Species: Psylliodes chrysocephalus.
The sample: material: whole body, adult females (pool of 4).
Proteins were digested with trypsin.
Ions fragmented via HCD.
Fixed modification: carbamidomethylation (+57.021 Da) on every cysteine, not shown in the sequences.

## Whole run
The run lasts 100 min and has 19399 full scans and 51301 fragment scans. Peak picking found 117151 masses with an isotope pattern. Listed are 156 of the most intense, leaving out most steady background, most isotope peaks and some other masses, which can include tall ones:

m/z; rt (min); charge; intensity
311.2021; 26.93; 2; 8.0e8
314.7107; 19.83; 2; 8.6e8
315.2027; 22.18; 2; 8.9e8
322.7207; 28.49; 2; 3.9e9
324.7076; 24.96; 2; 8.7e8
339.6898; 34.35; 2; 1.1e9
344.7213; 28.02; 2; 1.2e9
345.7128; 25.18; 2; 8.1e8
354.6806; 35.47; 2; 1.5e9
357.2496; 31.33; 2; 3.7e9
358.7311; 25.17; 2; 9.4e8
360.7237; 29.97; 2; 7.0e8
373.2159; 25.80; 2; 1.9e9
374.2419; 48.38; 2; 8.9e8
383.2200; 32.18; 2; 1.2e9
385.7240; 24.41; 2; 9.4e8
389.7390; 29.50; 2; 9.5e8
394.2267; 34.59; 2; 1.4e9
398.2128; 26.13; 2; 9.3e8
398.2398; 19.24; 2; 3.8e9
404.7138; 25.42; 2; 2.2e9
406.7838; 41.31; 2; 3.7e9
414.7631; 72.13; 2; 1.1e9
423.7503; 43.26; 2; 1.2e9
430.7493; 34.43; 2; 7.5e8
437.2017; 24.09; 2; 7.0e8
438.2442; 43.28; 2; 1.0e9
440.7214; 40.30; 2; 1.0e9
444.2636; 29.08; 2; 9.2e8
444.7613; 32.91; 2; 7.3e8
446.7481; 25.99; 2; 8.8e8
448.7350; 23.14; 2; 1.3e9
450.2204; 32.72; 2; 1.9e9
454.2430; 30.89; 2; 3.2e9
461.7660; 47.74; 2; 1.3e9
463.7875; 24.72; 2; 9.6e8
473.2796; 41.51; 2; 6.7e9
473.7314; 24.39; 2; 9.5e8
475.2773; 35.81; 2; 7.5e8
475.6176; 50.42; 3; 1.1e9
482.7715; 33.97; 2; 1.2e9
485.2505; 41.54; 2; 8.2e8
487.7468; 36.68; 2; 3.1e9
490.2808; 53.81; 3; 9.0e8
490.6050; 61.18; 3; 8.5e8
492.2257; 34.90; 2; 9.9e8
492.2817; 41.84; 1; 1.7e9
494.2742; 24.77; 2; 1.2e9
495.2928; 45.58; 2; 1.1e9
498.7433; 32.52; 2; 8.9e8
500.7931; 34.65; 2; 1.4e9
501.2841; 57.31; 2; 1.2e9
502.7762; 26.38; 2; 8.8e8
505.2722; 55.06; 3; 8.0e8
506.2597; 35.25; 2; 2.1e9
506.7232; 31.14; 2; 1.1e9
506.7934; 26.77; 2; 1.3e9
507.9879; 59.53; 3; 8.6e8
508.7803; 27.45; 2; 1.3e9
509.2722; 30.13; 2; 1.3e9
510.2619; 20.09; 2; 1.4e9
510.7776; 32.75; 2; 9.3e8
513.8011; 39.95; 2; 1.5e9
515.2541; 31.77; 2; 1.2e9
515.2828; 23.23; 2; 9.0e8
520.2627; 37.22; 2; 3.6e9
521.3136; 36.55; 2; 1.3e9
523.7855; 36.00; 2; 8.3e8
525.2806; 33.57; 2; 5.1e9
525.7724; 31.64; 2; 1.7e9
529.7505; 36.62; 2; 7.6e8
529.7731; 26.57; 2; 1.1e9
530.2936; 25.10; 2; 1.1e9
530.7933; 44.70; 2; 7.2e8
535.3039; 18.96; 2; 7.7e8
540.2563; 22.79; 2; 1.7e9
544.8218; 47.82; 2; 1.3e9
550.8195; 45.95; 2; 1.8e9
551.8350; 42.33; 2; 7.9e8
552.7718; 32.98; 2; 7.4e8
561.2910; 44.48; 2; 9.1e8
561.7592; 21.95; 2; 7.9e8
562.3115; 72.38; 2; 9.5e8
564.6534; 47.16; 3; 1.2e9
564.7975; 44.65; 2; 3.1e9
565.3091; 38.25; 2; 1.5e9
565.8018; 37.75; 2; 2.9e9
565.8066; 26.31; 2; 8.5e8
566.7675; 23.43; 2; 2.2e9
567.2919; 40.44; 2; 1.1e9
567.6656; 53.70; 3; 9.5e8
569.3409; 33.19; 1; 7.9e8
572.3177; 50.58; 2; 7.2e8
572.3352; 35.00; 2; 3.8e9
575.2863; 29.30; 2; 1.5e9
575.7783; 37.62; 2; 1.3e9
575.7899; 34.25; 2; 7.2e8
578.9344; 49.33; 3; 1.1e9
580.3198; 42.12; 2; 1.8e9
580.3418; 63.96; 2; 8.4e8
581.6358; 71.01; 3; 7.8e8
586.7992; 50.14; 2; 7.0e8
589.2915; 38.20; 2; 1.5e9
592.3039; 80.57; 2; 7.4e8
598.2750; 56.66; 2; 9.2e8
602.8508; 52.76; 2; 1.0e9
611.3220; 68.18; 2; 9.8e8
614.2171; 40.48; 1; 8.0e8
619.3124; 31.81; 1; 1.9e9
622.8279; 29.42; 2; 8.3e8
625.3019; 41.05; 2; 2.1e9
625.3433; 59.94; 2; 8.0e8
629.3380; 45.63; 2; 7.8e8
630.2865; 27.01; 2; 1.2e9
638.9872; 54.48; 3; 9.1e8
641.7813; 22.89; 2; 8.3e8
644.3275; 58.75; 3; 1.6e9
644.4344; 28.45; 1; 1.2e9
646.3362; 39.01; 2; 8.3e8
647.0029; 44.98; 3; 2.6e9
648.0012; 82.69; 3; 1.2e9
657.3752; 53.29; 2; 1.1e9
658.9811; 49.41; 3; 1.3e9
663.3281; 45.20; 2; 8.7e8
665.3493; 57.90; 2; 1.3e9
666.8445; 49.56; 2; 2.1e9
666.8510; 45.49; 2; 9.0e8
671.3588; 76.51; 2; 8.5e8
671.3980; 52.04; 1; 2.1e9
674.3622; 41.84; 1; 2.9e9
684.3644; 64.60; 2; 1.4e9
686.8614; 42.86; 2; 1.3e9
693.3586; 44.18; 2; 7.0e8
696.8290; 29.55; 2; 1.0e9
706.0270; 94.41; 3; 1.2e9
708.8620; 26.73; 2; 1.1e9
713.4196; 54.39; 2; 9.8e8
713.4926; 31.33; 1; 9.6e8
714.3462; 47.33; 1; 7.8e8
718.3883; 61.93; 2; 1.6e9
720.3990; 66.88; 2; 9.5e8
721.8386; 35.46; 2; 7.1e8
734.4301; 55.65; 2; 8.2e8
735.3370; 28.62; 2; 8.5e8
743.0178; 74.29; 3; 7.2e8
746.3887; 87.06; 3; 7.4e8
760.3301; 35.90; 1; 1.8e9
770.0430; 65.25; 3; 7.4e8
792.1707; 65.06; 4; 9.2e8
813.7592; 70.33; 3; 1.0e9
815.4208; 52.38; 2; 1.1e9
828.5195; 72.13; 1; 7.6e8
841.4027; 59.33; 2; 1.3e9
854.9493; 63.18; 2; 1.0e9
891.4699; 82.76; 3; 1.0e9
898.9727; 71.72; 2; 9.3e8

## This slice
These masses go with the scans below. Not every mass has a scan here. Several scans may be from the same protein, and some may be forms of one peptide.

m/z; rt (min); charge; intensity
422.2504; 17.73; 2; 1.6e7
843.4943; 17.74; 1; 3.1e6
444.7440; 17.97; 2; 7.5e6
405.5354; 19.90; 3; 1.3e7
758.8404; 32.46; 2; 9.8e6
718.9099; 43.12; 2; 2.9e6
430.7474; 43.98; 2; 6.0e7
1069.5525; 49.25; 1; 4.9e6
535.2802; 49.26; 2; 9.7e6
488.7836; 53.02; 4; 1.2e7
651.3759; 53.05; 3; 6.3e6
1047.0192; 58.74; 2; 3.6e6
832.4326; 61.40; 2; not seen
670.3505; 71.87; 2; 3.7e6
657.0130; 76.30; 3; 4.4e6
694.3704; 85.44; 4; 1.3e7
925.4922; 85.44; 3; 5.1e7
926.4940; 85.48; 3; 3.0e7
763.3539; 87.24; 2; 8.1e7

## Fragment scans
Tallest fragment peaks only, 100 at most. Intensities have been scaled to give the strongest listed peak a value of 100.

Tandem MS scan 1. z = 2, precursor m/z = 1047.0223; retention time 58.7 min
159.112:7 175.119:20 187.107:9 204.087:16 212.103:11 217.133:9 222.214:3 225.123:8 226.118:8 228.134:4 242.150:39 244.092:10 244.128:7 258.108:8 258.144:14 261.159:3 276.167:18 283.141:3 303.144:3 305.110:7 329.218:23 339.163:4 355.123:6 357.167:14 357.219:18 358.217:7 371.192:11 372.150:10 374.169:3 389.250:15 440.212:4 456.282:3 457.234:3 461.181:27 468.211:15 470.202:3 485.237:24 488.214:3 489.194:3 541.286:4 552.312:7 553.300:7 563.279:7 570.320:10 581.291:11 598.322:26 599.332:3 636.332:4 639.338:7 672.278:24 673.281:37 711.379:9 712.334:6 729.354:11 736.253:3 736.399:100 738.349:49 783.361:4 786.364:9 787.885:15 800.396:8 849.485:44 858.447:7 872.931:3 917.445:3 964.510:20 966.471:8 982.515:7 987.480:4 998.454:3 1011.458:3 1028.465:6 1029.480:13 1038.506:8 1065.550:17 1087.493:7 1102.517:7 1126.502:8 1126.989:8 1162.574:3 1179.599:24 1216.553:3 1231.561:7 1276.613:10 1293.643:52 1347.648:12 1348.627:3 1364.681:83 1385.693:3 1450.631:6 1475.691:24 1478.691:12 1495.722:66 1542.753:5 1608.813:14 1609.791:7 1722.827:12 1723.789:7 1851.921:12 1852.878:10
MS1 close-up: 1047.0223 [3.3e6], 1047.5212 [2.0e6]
Peak assignments: y6 (736.40), y12 (1364.68), y13 (1495.72), y11 (1293.64), y7 (849.49), b2 (242.15), b5 (598.32), b4 (485.24), y10 (1179.60), y1 (175.12), y8 (964.51), y2 (276.17), y9 (1065.55), y3 (389.25), b4-17 (468.21), y14 (1608.81), y13-17 (1478.69), y12-17 (1347.65), b5-17 (581.29), b3 (371.19), b6 (729.35), a5 (570.32), y11-17 (1276.61), EN internal (244.09), QEN internal (372.15), QE internal (258.11), prec-17^2+ (1038.51), b7 (800.40), b2-17 (225.12), y4 (552.31), b6-17 (712.33), NL internal (228.13), y16-18^2+ (917.45), ENLM internal (488.21), y10-17 (1162.57), b9-17 (1011.46)
First choice: LQENLMANNTDLPSYLTR, 99%
From: V-type proton ATPase subunit C (PSYICH_LOCUS14409, A0A9P0D8M1)

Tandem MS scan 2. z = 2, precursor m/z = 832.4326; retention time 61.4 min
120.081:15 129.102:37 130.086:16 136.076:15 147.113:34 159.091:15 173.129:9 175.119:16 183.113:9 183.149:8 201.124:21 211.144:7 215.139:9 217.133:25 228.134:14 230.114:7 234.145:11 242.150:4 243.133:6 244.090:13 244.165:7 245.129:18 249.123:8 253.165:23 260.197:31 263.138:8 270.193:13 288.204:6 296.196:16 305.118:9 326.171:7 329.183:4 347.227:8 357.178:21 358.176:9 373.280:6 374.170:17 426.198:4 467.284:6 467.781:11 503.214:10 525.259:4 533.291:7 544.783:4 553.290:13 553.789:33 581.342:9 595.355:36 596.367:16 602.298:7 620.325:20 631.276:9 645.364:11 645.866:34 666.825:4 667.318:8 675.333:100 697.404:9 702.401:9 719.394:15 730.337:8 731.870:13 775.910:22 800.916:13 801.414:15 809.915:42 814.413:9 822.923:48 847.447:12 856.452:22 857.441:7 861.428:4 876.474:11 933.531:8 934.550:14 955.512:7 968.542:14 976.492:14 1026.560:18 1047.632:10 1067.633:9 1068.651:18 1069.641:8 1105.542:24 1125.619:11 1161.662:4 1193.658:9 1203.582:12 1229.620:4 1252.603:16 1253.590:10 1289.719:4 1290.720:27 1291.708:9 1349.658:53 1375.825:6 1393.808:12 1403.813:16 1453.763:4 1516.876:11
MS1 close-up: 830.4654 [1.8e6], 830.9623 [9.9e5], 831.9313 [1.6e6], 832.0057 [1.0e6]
Peak assignments: y12^2+ (675.33), y12 (1349.66), prec-18^2+ (822.92), y1-18 (129.10), y1 (147.11), y10 (1105.54), b2 (201.12), EQV internal (357.18), y6 (620.33), PFE internal (374.17), b3-18 (296.20), y1-17 (130.09), y11 (1252.60), imm(F) (120.08), y7 (719.39), y9 (976.49), y13^2+ (731.87), y8 (847.45), y2 (234.15), PFEE internal (503.21), a2 (173.13), PFEEQ internal (631.28), b2-18 (183.11), y3 (347.23), PFEEQV internal (730.34), y5 (533.29), y12-17^2+ (666.83)
First choice: LSIPFEEQVSGELSK via the M+1 peak, 99%
From: ribonuclease III (PSYICH_LOCUS11024, A0A9P0D668)

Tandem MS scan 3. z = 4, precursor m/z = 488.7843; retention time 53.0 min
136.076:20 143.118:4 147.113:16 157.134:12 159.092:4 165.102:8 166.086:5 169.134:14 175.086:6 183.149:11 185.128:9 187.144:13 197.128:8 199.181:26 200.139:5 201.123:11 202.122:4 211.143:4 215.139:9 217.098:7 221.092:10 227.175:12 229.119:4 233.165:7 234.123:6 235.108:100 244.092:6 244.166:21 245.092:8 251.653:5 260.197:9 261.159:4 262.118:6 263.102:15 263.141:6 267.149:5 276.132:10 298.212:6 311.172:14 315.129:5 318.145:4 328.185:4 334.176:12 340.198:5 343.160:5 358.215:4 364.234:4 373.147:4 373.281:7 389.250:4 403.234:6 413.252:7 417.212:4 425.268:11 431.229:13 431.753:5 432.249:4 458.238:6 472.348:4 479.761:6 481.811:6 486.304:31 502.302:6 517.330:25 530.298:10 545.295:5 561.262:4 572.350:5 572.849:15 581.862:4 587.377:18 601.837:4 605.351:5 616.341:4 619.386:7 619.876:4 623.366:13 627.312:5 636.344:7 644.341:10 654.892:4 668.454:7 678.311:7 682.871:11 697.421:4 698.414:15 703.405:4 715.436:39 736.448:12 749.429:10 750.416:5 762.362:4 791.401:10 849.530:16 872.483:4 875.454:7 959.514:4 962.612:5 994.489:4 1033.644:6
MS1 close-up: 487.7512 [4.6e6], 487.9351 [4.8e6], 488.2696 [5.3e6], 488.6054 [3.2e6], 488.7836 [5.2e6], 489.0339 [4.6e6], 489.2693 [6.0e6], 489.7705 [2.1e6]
Peak assignments: y4 (486.30), y9^2+ (517.33), imm(Y) (136.08), y7 (849.53), y1 (147.11), y10-17^2+ (572.85), PVN internal (311.17), b4 (431.23), y5 (623.37), y6 (736.45), b3 (334.18), y7^2+ (425.27), b6 (644.34), b2 (221.09), b7 (791.40), b5 (530.30), y8^2+ (481.81), PVNF internal (458.24), AIL internal (298.21), y9 (1033.64), a4 (403.23), a5 (502.30), PNK internal (340.20), b6-17 (627.31), y8 (962.61), a6 (616.34), y12-17^2+ (703.41), LIH internal (364.23), y11^2+ (654.89), y3 (389.25)
First choice: YGLPVNFQAILIHPNKK, 99%
From: V-type proton ATPase subunit C (PSYICH_LOCUS14409, A0A9P0D8M1)

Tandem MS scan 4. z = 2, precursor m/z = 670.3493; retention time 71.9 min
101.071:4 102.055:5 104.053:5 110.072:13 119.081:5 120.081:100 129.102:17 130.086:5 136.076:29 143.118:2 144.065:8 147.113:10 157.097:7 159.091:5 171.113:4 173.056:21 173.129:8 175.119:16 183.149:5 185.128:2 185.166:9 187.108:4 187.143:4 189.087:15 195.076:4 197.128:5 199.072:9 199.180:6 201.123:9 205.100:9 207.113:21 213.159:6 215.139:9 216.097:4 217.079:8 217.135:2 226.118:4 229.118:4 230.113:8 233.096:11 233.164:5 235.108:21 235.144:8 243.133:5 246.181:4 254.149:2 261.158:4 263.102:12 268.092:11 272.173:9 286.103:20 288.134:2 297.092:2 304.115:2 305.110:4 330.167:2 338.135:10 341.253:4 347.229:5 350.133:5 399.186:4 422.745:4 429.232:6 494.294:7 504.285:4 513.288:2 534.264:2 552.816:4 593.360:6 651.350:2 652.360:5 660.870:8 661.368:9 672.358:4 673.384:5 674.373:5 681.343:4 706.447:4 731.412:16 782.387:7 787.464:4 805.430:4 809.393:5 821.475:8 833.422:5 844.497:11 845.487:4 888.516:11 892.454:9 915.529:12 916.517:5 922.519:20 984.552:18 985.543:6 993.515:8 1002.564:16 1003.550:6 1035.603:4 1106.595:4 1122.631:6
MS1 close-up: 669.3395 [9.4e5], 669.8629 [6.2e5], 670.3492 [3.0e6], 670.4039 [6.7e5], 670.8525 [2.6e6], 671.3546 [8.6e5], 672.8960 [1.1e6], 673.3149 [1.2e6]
Peak assignments: imm(F) (120.08), y1 (175.12), b2 (233.10), a2 (205.10), y8 (993.52), imm(M) (104.05), y6 (809.39), imm(Q) (101.07), y9 (1106.60), y5 (681.34), b7 (805.43), y4 (534.26)
First choice: TMIALQFMLDR via the M+1 peak, 60%; or something unlisted, 40%
From: ribonuclease III (PSYICH_LOCUS11024, A0A9P0D668), if the peptide is right

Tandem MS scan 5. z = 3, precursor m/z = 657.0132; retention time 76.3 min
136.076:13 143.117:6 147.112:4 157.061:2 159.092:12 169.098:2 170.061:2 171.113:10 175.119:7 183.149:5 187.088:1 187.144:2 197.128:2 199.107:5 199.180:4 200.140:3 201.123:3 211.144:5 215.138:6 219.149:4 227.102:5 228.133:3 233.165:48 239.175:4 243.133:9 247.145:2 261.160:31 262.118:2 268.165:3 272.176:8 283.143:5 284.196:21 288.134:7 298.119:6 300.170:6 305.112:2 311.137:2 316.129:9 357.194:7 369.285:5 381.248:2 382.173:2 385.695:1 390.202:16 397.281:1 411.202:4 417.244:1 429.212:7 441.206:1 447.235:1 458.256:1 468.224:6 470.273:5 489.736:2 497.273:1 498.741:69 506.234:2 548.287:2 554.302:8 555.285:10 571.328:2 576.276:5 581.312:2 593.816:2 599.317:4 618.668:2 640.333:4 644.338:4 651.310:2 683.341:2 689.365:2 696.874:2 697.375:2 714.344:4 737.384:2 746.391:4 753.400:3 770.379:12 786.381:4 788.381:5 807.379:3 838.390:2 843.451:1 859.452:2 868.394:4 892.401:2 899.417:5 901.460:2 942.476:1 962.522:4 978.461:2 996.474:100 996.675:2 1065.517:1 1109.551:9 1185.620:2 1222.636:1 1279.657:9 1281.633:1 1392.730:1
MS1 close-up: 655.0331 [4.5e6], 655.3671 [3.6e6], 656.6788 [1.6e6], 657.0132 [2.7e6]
Peak assignments: y8 (996.47), y8^2+ (498.74), a2 (233.17), b2 (261.16), LGL internal (284.20), b3 (390.20), y6 (770.38), imm(W) (159.09), y9^2+ (555.29), LG internal (171.11), y11 (1279.66), EW internal (316.13), LE internal (243.13), y9 (1109.55), WL-28 internal (272.18), y4 (554.30), WLG internal (357.19), y1 (175.12), EW-28 internal (288.13), LEW internal (429.21), WL internal (300.17), EW-18 internal (298.12), LG-28 internal (143.12), LE-28 internal (215.14), PE internal (227.10), WLGL internal (470.27), y7 (899.42), PE-28 internal (199.11), IP internal (211.14), IP-28 internal (183.15), b4 (576.28), b6 (746.39), LEW-18 internal (411.20), y11^2+ (640.33), y8-18 (978.46), y5 (683.34), y8-18^2+ (489.74), y12^2+ M+1 (697.38), y12^2+ (696.87), b5 (689.37), a4 (548.29), GLIP internal (381.25), y6^2+ (385.70), y3 (417.24), y7-18^2+ (441.21), LGLI internal (397.28), y10 (1222.64), y12 (1392.73)
First choice: FLEWLGLIPESEHLER via the M+1 peak, 99%
From: ribonuclease III (PSYICH_LOCUS11024, A0A9P0D668)

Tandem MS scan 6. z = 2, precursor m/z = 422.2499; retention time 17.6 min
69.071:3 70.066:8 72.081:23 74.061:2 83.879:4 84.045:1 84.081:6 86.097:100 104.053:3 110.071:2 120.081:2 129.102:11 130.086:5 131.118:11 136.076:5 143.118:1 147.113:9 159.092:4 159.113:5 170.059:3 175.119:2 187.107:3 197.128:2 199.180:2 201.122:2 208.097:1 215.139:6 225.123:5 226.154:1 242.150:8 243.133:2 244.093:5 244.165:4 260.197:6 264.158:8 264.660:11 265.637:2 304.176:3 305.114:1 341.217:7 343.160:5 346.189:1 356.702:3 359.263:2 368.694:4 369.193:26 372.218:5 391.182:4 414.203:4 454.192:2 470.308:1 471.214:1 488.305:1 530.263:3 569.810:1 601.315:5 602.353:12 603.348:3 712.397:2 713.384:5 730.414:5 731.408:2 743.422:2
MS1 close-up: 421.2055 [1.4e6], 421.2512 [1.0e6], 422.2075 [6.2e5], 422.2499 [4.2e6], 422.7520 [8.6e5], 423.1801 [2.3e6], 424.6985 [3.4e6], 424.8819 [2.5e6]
Peak assignments: imm(L/I) (86.10), y5 (602.35), y1-18 (129.10), y1 (147.11), b2 (242.15), imm(K-17) (84.08), y2 (260.20), y1-17 (130.09), y6 (730.41), y6-17 (713.38), NDL internal (343.16), b2-17 (225.12), y6-18^2+ (356.70), b4-17 (454.19), y6-18 (712.40), imm(Q-17) (84.05), b4 (471.21), y4 (488.31)
First choice: IQNDLIK, 90%; or LQDNLIK, 5%
More than one sequence is compatible with the scan.
From: DUF4371 domain-containing protein (PSYICH_LOCUS10894, A0A9P0D6N0)

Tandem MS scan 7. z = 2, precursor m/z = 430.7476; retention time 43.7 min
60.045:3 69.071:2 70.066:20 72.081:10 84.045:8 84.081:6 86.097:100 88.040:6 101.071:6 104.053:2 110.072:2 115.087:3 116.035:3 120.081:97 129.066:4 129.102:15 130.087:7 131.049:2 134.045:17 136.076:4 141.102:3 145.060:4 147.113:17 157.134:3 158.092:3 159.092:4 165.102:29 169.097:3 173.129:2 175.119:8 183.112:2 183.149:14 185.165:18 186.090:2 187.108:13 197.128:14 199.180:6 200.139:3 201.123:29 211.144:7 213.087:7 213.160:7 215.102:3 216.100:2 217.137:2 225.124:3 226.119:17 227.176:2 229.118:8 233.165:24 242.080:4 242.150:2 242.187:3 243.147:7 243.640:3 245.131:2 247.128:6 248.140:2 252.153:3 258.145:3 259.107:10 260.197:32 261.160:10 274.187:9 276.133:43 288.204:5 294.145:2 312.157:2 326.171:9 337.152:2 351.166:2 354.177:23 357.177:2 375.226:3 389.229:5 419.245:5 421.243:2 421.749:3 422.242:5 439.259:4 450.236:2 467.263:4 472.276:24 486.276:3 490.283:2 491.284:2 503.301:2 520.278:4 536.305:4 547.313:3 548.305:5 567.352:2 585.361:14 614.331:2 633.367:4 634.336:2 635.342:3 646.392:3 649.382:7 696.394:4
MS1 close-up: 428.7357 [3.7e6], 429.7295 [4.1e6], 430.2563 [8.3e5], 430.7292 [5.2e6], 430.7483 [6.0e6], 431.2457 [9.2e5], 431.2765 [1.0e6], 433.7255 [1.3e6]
Peak assignments: imm(L/I) (86.10), imm(F) (120.08), b2 (276.13), y2 (260.20), DL-28 internal (201.12), y4 (472.28), imm(P) (70.07), y1 (147.11), y1-18 (129.10), IP-28 internal (183.15), y5 (585.36), b2-17 (259.11), IPD internal (326.17), DL internal (229.12), imm(Q-17) (84.05), IP internal (211.14), PD internal (213.09), y1-17 (130.09), imm(K-17) (84.08), imm(D) (88.04), imm(Q) (101.07), y6-17 (696.39), y2-18 (242.19), b4 (486.28), y3 (375.23), a2 (248.14), QI internal (242.15), y5-18 (567.35)
First choice: FQIPDLK, 98%
From: V-type proton ATPase subunit C (PSYICH_LOCUS14409, A0A9P0D8M1)

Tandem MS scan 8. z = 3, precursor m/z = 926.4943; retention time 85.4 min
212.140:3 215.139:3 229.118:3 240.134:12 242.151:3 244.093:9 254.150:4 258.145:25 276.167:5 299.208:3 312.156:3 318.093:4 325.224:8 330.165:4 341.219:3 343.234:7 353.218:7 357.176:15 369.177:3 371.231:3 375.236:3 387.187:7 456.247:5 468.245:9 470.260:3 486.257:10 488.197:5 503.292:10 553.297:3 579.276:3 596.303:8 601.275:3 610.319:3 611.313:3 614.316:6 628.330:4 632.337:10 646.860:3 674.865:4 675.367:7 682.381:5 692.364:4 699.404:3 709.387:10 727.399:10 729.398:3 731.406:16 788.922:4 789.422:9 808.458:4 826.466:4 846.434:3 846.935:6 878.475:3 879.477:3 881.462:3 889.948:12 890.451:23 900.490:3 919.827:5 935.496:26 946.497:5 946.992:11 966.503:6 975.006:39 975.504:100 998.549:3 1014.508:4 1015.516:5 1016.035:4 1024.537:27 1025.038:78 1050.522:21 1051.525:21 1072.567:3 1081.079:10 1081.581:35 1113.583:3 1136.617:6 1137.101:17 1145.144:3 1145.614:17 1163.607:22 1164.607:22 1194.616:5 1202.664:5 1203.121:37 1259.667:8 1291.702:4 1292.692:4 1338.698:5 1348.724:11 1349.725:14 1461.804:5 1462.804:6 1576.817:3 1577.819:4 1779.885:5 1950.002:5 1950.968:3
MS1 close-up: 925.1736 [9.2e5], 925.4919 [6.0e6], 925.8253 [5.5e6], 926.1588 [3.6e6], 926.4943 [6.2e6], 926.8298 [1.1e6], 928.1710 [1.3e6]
Peak assignments: y18^2+ M+1 (975.50), y19^2+ M+1 (1025.04), y18^2+ (975.01), y20^2+ M+1 (1081.58), y19^2+ (1024.54), y8 (935.50), b3 (258.15), y16^2+ M+1 (890.45), y10 M+1 (1164.61), y10 (1163.61), y9 M+1 (1051.53), y9 (1050.52), y6 (731.41), LDQ internal (357.18), y12 M+1 (1349.73), b3-18 (240.13), y16^2+ (889.95), y12 (1348.72), y17^2+ M+1 (946.99), b7-18 (709.39), y4 (503.29), b7 (727.40), y20^2+ (1081.08), y5 (632.34), b5 (486.26), DQ internal (244.09), y14^2+ M+1 (789.42), b6-18 (596.30), GTLD internal (387.19), b4-18 (353.22), y12^2+ M+1 (675.37), a4 (343.23), y13 M+1 (1462.80), y15^2+ M+1 (846.94), b6 (614.32), y17^2+ (946.50), y2 (276.17), DQLV internal (456.25), y13 (1461.80), b8-18 (808.46), y12^2+ (674.87), b8 (826.47), y14^2+ (788.92), y11 (1291.70), TLD internal (330.17), SDD internal (318.09), y7 M+1 (879.48), y3 (375.24), y7 (878.48), LDQL internal (470.26), a7 (699.40), b4 (371.23), TL internal (215.14), y15^2+ (846.43), QL internal (242.15), QLV internal (341.22), LGK internal (299.21), LD internal (229.12), y20-17^2+ (1072.57), TLD-18 internal (312.16)
First choice: VGTLDQLVGLSDDLGKLDGFVEQVTR via the M+3 peak, 99%
From: V-type proton ATPase subunit C (PSYICH_LOCUS14409, A0A9P0D8M1)

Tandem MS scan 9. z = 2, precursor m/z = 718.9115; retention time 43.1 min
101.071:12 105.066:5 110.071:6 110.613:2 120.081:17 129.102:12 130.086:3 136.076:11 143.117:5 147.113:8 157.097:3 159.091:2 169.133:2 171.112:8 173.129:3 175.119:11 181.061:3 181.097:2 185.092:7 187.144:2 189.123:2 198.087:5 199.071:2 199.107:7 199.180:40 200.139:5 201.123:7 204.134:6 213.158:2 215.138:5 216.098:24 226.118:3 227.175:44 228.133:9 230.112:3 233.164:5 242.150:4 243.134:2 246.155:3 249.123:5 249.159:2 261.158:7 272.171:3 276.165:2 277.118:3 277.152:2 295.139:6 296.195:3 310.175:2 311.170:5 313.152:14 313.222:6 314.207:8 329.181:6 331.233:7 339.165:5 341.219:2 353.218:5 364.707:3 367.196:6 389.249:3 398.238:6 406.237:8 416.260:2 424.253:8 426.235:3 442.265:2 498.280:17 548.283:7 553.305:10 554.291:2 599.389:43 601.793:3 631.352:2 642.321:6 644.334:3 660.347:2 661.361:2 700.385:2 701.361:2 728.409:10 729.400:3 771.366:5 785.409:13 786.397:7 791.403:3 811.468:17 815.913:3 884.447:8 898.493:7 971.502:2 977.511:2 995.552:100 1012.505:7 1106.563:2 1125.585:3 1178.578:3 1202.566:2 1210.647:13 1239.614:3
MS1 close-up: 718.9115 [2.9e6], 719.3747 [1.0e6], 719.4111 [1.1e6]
Peak assignments: y9 (995.55), b2 (227.18), y5 (599.39), a2 (199.18), SQ internal (216.10), y9^2+ (498.28), y7 (811.47), SQP internal (313.15), y11 (1210.65), imm(Q) (101.07), y1 (175.12), y10-18^2+ (553.31), b4-18 (424.25), y7^2+ (406.24), b3 (314.21), y8 (898.49), LS internal (201.12), PS internal (185.09), SQP-18 internal (295.14), LSQ internal (329.18), LSQ-18 internal (311.17), LT internal (215.14), SQ-18 internal (198.09), LS-28 internal (173.13), PS-28 internal (157.10), y3 (389.25), LSQP internal (426.24), b3-18 (296.20), QP internal (226.12), LT-28 internal (187.14), y2 (276.17), b4 (442.27)
First choice: LLSQPSPDPILTR, 98%
From: ribonuclease III (PSYICH_LOCUS11024, A0A9P0D668)

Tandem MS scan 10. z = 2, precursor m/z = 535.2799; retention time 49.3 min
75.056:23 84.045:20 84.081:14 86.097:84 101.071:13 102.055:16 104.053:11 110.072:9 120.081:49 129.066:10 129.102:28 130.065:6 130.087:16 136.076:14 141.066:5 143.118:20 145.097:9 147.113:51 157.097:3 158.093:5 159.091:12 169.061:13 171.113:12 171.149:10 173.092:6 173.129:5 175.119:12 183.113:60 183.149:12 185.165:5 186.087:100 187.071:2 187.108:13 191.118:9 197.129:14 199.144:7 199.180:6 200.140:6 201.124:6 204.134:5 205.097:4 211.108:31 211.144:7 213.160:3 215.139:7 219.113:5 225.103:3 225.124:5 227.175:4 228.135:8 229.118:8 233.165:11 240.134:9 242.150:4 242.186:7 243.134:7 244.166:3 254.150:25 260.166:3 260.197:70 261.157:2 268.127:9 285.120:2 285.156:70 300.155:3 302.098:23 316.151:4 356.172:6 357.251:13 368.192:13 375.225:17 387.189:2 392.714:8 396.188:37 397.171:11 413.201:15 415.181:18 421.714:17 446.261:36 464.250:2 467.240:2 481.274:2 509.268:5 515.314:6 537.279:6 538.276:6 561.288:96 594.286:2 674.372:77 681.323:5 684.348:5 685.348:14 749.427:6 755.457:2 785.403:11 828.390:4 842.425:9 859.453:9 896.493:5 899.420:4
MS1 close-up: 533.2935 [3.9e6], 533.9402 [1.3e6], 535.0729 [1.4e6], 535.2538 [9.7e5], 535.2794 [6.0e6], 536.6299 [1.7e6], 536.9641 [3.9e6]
Peak assignments: GQ internal (186.09), y5 (561.29), imm(L/I) (86.10), y6 (674.37), VGQ internal (285.16), y2 (260.20), a2 (183.11), y1 (147.11), b4 (396.19), y4 (446.26), b2 (211.11), y1-18 (129.10), DAD internal (302.10), a1 (84.05), IDAD internal (415.18), y3 (375.23), y8-17^2+ (421.71), y1-17 (130.09), imm(K-17) (84.08), imm(Q) (101.07), a4 (368.19), y7-17 (785.40), y8 (859.45), y8-17 (842.43), b3 (268.13), a3 (240.13), y7-18^2+ (392.71), ID internal (229.12), y2-18 (242.19), ID-28 internal (201.12), GQ-28 internal (158.09), b5 (509.27), QI internal (242.15), VG internal (157.10), IDA internal (300.16), DA internal (187.07), a5 (481.27)
First choice: (pyro)-QVGQIDADLK, 99%
From: V-type proton ATPase subunit C (PSYICH_LOCUS14409, A0A9P0D8M1)

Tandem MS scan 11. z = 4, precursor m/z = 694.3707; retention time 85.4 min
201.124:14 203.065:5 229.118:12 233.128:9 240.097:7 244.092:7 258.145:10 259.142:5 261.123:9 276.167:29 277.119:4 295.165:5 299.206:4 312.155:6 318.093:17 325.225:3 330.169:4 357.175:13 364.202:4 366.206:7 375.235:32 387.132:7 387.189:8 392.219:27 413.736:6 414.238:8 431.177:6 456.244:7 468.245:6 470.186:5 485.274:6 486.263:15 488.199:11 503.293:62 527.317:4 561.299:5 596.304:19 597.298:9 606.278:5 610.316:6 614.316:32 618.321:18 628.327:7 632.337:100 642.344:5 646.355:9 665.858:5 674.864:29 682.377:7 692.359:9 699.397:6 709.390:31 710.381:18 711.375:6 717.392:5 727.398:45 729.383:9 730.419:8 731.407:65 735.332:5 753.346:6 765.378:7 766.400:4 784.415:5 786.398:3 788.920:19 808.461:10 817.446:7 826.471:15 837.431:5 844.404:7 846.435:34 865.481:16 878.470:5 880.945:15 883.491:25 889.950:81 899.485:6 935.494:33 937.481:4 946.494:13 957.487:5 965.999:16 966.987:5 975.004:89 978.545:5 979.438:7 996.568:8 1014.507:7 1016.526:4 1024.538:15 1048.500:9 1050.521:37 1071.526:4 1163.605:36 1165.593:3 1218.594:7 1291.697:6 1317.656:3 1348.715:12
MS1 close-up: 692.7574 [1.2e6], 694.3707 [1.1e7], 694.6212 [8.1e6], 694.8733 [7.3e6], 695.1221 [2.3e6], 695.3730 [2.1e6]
Peak assignments: y5 (632.34), y18^2+ (975.00), y16^2+ (889.95), y6 (731.41), y4 (503.29), b7 (727.40), y9 (1050.52), y10 (1163.61), y15^2+ (846.44), y8 (935.49), b6 (614.32), y3 (375.24), b7-18 (709.39), y12^2+ (674.86), y2 (276.17), b9 (883.49), y14^2+ (788.92), b6-18 (596.30), SDD internal (318.09), y18-18^2+ (966.00), b9-18 (865.48), b8 (826.47), y19^2+ (1024.54), y16-18^2+ (880.95), LS internal (201.12), LDQ internal (357.18), y17^2+ (946.49), y12 (1348.72), LD internal (229.12), b8-18 (808.46), b3 (258.15), y11^2+ (646.36), GTLD internal (387.19), DLGK internal (414.24), b10 (996.57), DQ internal (244.09), y6^2+ (366.21), DQLV internal (456.24), y11 (1291.70), LSDD internal (431.18), TLD-18 internal (312.16), y12-18^2+ (665.86), SD internal (203.07), y7 (878.47), y2-17 (259.14), y15-18^2+ (837.43), LGK internal (299.21), y17-18^2+ (937.48), TLD internal (330.17)
First choice: VGTLDQLVGLSDDLGKLDGFVEQVTR, 99%
From: V-type proton ATPase subunit C (PSYICH_LOCUS14409, A0A9P0D8M1)

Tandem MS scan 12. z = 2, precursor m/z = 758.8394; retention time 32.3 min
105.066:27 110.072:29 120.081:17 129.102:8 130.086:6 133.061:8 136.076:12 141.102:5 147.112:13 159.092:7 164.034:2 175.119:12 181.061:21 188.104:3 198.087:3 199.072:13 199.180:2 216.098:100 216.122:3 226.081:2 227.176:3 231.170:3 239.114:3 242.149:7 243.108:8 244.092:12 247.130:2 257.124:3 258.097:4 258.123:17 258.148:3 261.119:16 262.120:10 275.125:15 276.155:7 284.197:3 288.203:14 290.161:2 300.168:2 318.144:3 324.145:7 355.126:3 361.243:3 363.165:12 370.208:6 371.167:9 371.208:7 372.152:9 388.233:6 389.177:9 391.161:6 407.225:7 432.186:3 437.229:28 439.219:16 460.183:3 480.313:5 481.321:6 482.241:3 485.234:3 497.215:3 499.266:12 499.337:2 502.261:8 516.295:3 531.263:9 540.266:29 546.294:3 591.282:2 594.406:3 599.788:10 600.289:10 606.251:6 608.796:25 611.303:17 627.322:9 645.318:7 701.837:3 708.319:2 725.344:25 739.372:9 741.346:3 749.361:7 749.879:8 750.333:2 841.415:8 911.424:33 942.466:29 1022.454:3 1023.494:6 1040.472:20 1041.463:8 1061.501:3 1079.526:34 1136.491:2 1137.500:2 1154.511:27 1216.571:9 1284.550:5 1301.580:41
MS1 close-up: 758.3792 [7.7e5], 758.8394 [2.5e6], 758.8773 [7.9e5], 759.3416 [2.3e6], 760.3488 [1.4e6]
Peak assignments: b2 (216.10), y10 (1301.58), y7 (911.42), y4 (540.27), y9 (1154.51), y6 (725.34), y8 (1040.47), y5 (611.30), imm(F) (120.08), y3 (439.22), y1 (147.11), b2-17 (199.07), b3 (363.17), imm(Y) (136.08), NE internal (244.09), FN internal (262.12), y1-18 (129.10), y2 (276.16), imm(W) (159.09), FNE internal (391.16), b5 (606.25), y1-17 (130.09), y10-17 (1284.55), b4-17 (460.18), y8-18 (1022.45), y2-18 (258.15), b2-18 (198.09), a2 (188.10), y6-17 (708.32), y9-18 M+1 (1137.50), NE-18 internal (226.08), y9-18 (1136.49)
First choice: SQFNEWNATYEK, 99%
From: V-type proton ATPase subunit C (PSYICH_LOCUS14409, A0A9P0D8M1)

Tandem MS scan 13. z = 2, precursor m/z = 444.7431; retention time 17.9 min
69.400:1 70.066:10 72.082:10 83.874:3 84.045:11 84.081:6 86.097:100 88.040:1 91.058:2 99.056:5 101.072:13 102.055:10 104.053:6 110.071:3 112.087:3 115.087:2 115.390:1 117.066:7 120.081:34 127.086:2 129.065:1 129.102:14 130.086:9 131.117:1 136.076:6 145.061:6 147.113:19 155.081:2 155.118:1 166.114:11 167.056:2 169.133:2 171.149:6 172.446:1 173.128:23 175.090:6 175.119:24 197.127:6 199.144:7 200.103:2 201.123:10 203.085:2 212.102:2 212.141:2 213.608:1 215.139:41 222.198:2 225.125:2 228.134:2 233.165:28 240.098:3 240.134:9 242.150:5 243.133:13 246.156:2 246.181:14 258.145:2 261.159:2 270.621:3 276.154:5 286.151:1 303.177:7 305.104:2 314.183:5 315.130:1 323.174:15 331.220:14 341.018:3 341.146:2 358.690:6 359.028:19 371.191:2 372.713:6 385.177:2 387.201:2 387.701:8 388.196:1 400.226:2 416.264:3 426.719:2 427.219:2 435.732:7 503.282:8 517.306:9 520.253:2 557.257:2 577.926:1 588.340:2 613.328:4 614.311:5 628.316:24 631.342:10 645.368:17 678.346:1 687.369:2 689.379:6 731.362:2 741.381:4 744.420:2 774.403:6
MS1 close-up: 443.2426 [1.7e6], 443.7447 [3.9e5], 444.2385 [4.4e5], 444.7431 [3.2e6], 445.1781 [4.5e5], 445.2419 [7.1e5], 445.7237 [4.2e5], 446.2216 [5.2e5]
Peak assignments: imm(L/I) (86.10), y1 (147.11), y1-18 (129.10), imm(Q) (101.07), imm(E-18) (84.05), imm(E) (102.06), y5 (631.34), y1-17 (130.09), b3-18 (240.13), y4 (503.28), a2 (117.07), prec-18^2+ (435.73), imm(K-17) (84.08), b2 (145.06), y6^2+ (372.71), y5-17 (614.31), y2 (276.15), b6 (613.33), y6 (744.42), b3 (258.15)
First choice: GSLQNLEK, 95%
From: V-type proton ATPase subunit C (PSYICH_LOCUS14409, A0A9P0D8M1)

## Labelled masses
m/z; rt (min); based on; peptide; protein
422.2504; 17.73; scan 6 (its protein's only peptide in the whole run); IQNDLIK; DUF4371 domain-containing protein (A0A9P0D6N0) (rests on one peptide)
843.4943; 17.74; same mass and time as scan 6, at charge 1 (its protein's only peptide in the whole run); IQNDLIK; DUF4371 domain-containing protein (A0A9P0D6N0) (rests on one peptide)
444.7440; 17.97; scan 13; GSLQNLEK; V-type proton ATPase subunit C (A0A9P0D8M1)
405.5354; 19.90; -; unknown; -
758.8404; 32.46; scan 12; SQFNEWNATYEK; V-type proton ATPase subunit C (A0A9P0D8M1)
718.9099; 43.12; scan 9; LLSQPSPDPILTR; ribonuclease III (A0A9P0D668)
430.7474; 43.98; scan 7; FQIPDLK; V-type proton ATPase subunit C (A0A9P0D8M1)
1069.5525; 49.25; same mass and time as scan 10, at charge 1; (pyro)-QVGQIDADLK; V-type proton ATPase subunit C (A0A9P0D8M1)
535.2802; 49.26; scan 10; (pyro)-QVGQIDADLK; V-type proton ATPase subunit C (A0A9P0D8M1)
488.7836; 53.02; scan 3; YGLPVNFQAILIHPNKK; V-type proton ATPase subunit C (A0A9P0D8M1)
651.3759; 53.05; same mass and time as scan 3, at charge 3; YGLPVNFQAILIHPNKK; V-type proton ATPase subunit C (A0A9P0D8M1)
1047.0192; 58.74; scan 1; LQENLMANNTDLPSYLTR; V-type proton ATPase subunit C (A0A9P0D8M1)
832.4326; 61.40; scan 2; LSIPFEEQVSGELSK via the M+1 peak; ribonuclease III (A0A9P0D668)
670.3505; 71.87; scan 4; TMIALQFMLDR via the M+1 peak (uncertain); ribonuclease III (A0A9P0D668), if the peptide is right
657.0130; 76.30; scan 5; FLEWLGLIPESEHLER via the M+1 peak; ribonuclease III (A0A9P0D668)
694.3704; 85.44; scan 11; VGTLDQLVGLSDDLGKLDGFVEQVTR; V-type proton ATPase subunit C (A0A9P0D8M1)
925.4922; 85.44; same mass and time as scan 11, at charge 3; VGTLDQLVGLSDDLGKLDGFVEQVTR; V-type proton ATPase subunit C (A0A9P0D8M1)
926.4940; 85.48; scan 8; VGTLDQLVGLSDDLGKLDGFVEQVTR via the M+3 peak; V-type proton ATPase subunit C (A0A9P0D8M1)
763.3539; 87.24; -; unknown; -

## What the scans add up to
- Scans 1, 3, 7, 8, 10, 11, 12 and 13: 7 peptides of V-type proton ATPase subunit C (PSYICH_LOCUS14409, A0A9P0D8M1). These scans cover residues 100-132, 149-166, 190-199, 210-217, 254-265 and 372-388 of its 447 residues.
- Scans 2, 5 and 9: 3 peptides of ribonuclease III (PSYICH_LOCUS11024, A0A9P0D668). These scans cover residues 1246-1260 and 1319-1347 of its 1615 residues. Scan 4 may belong here too.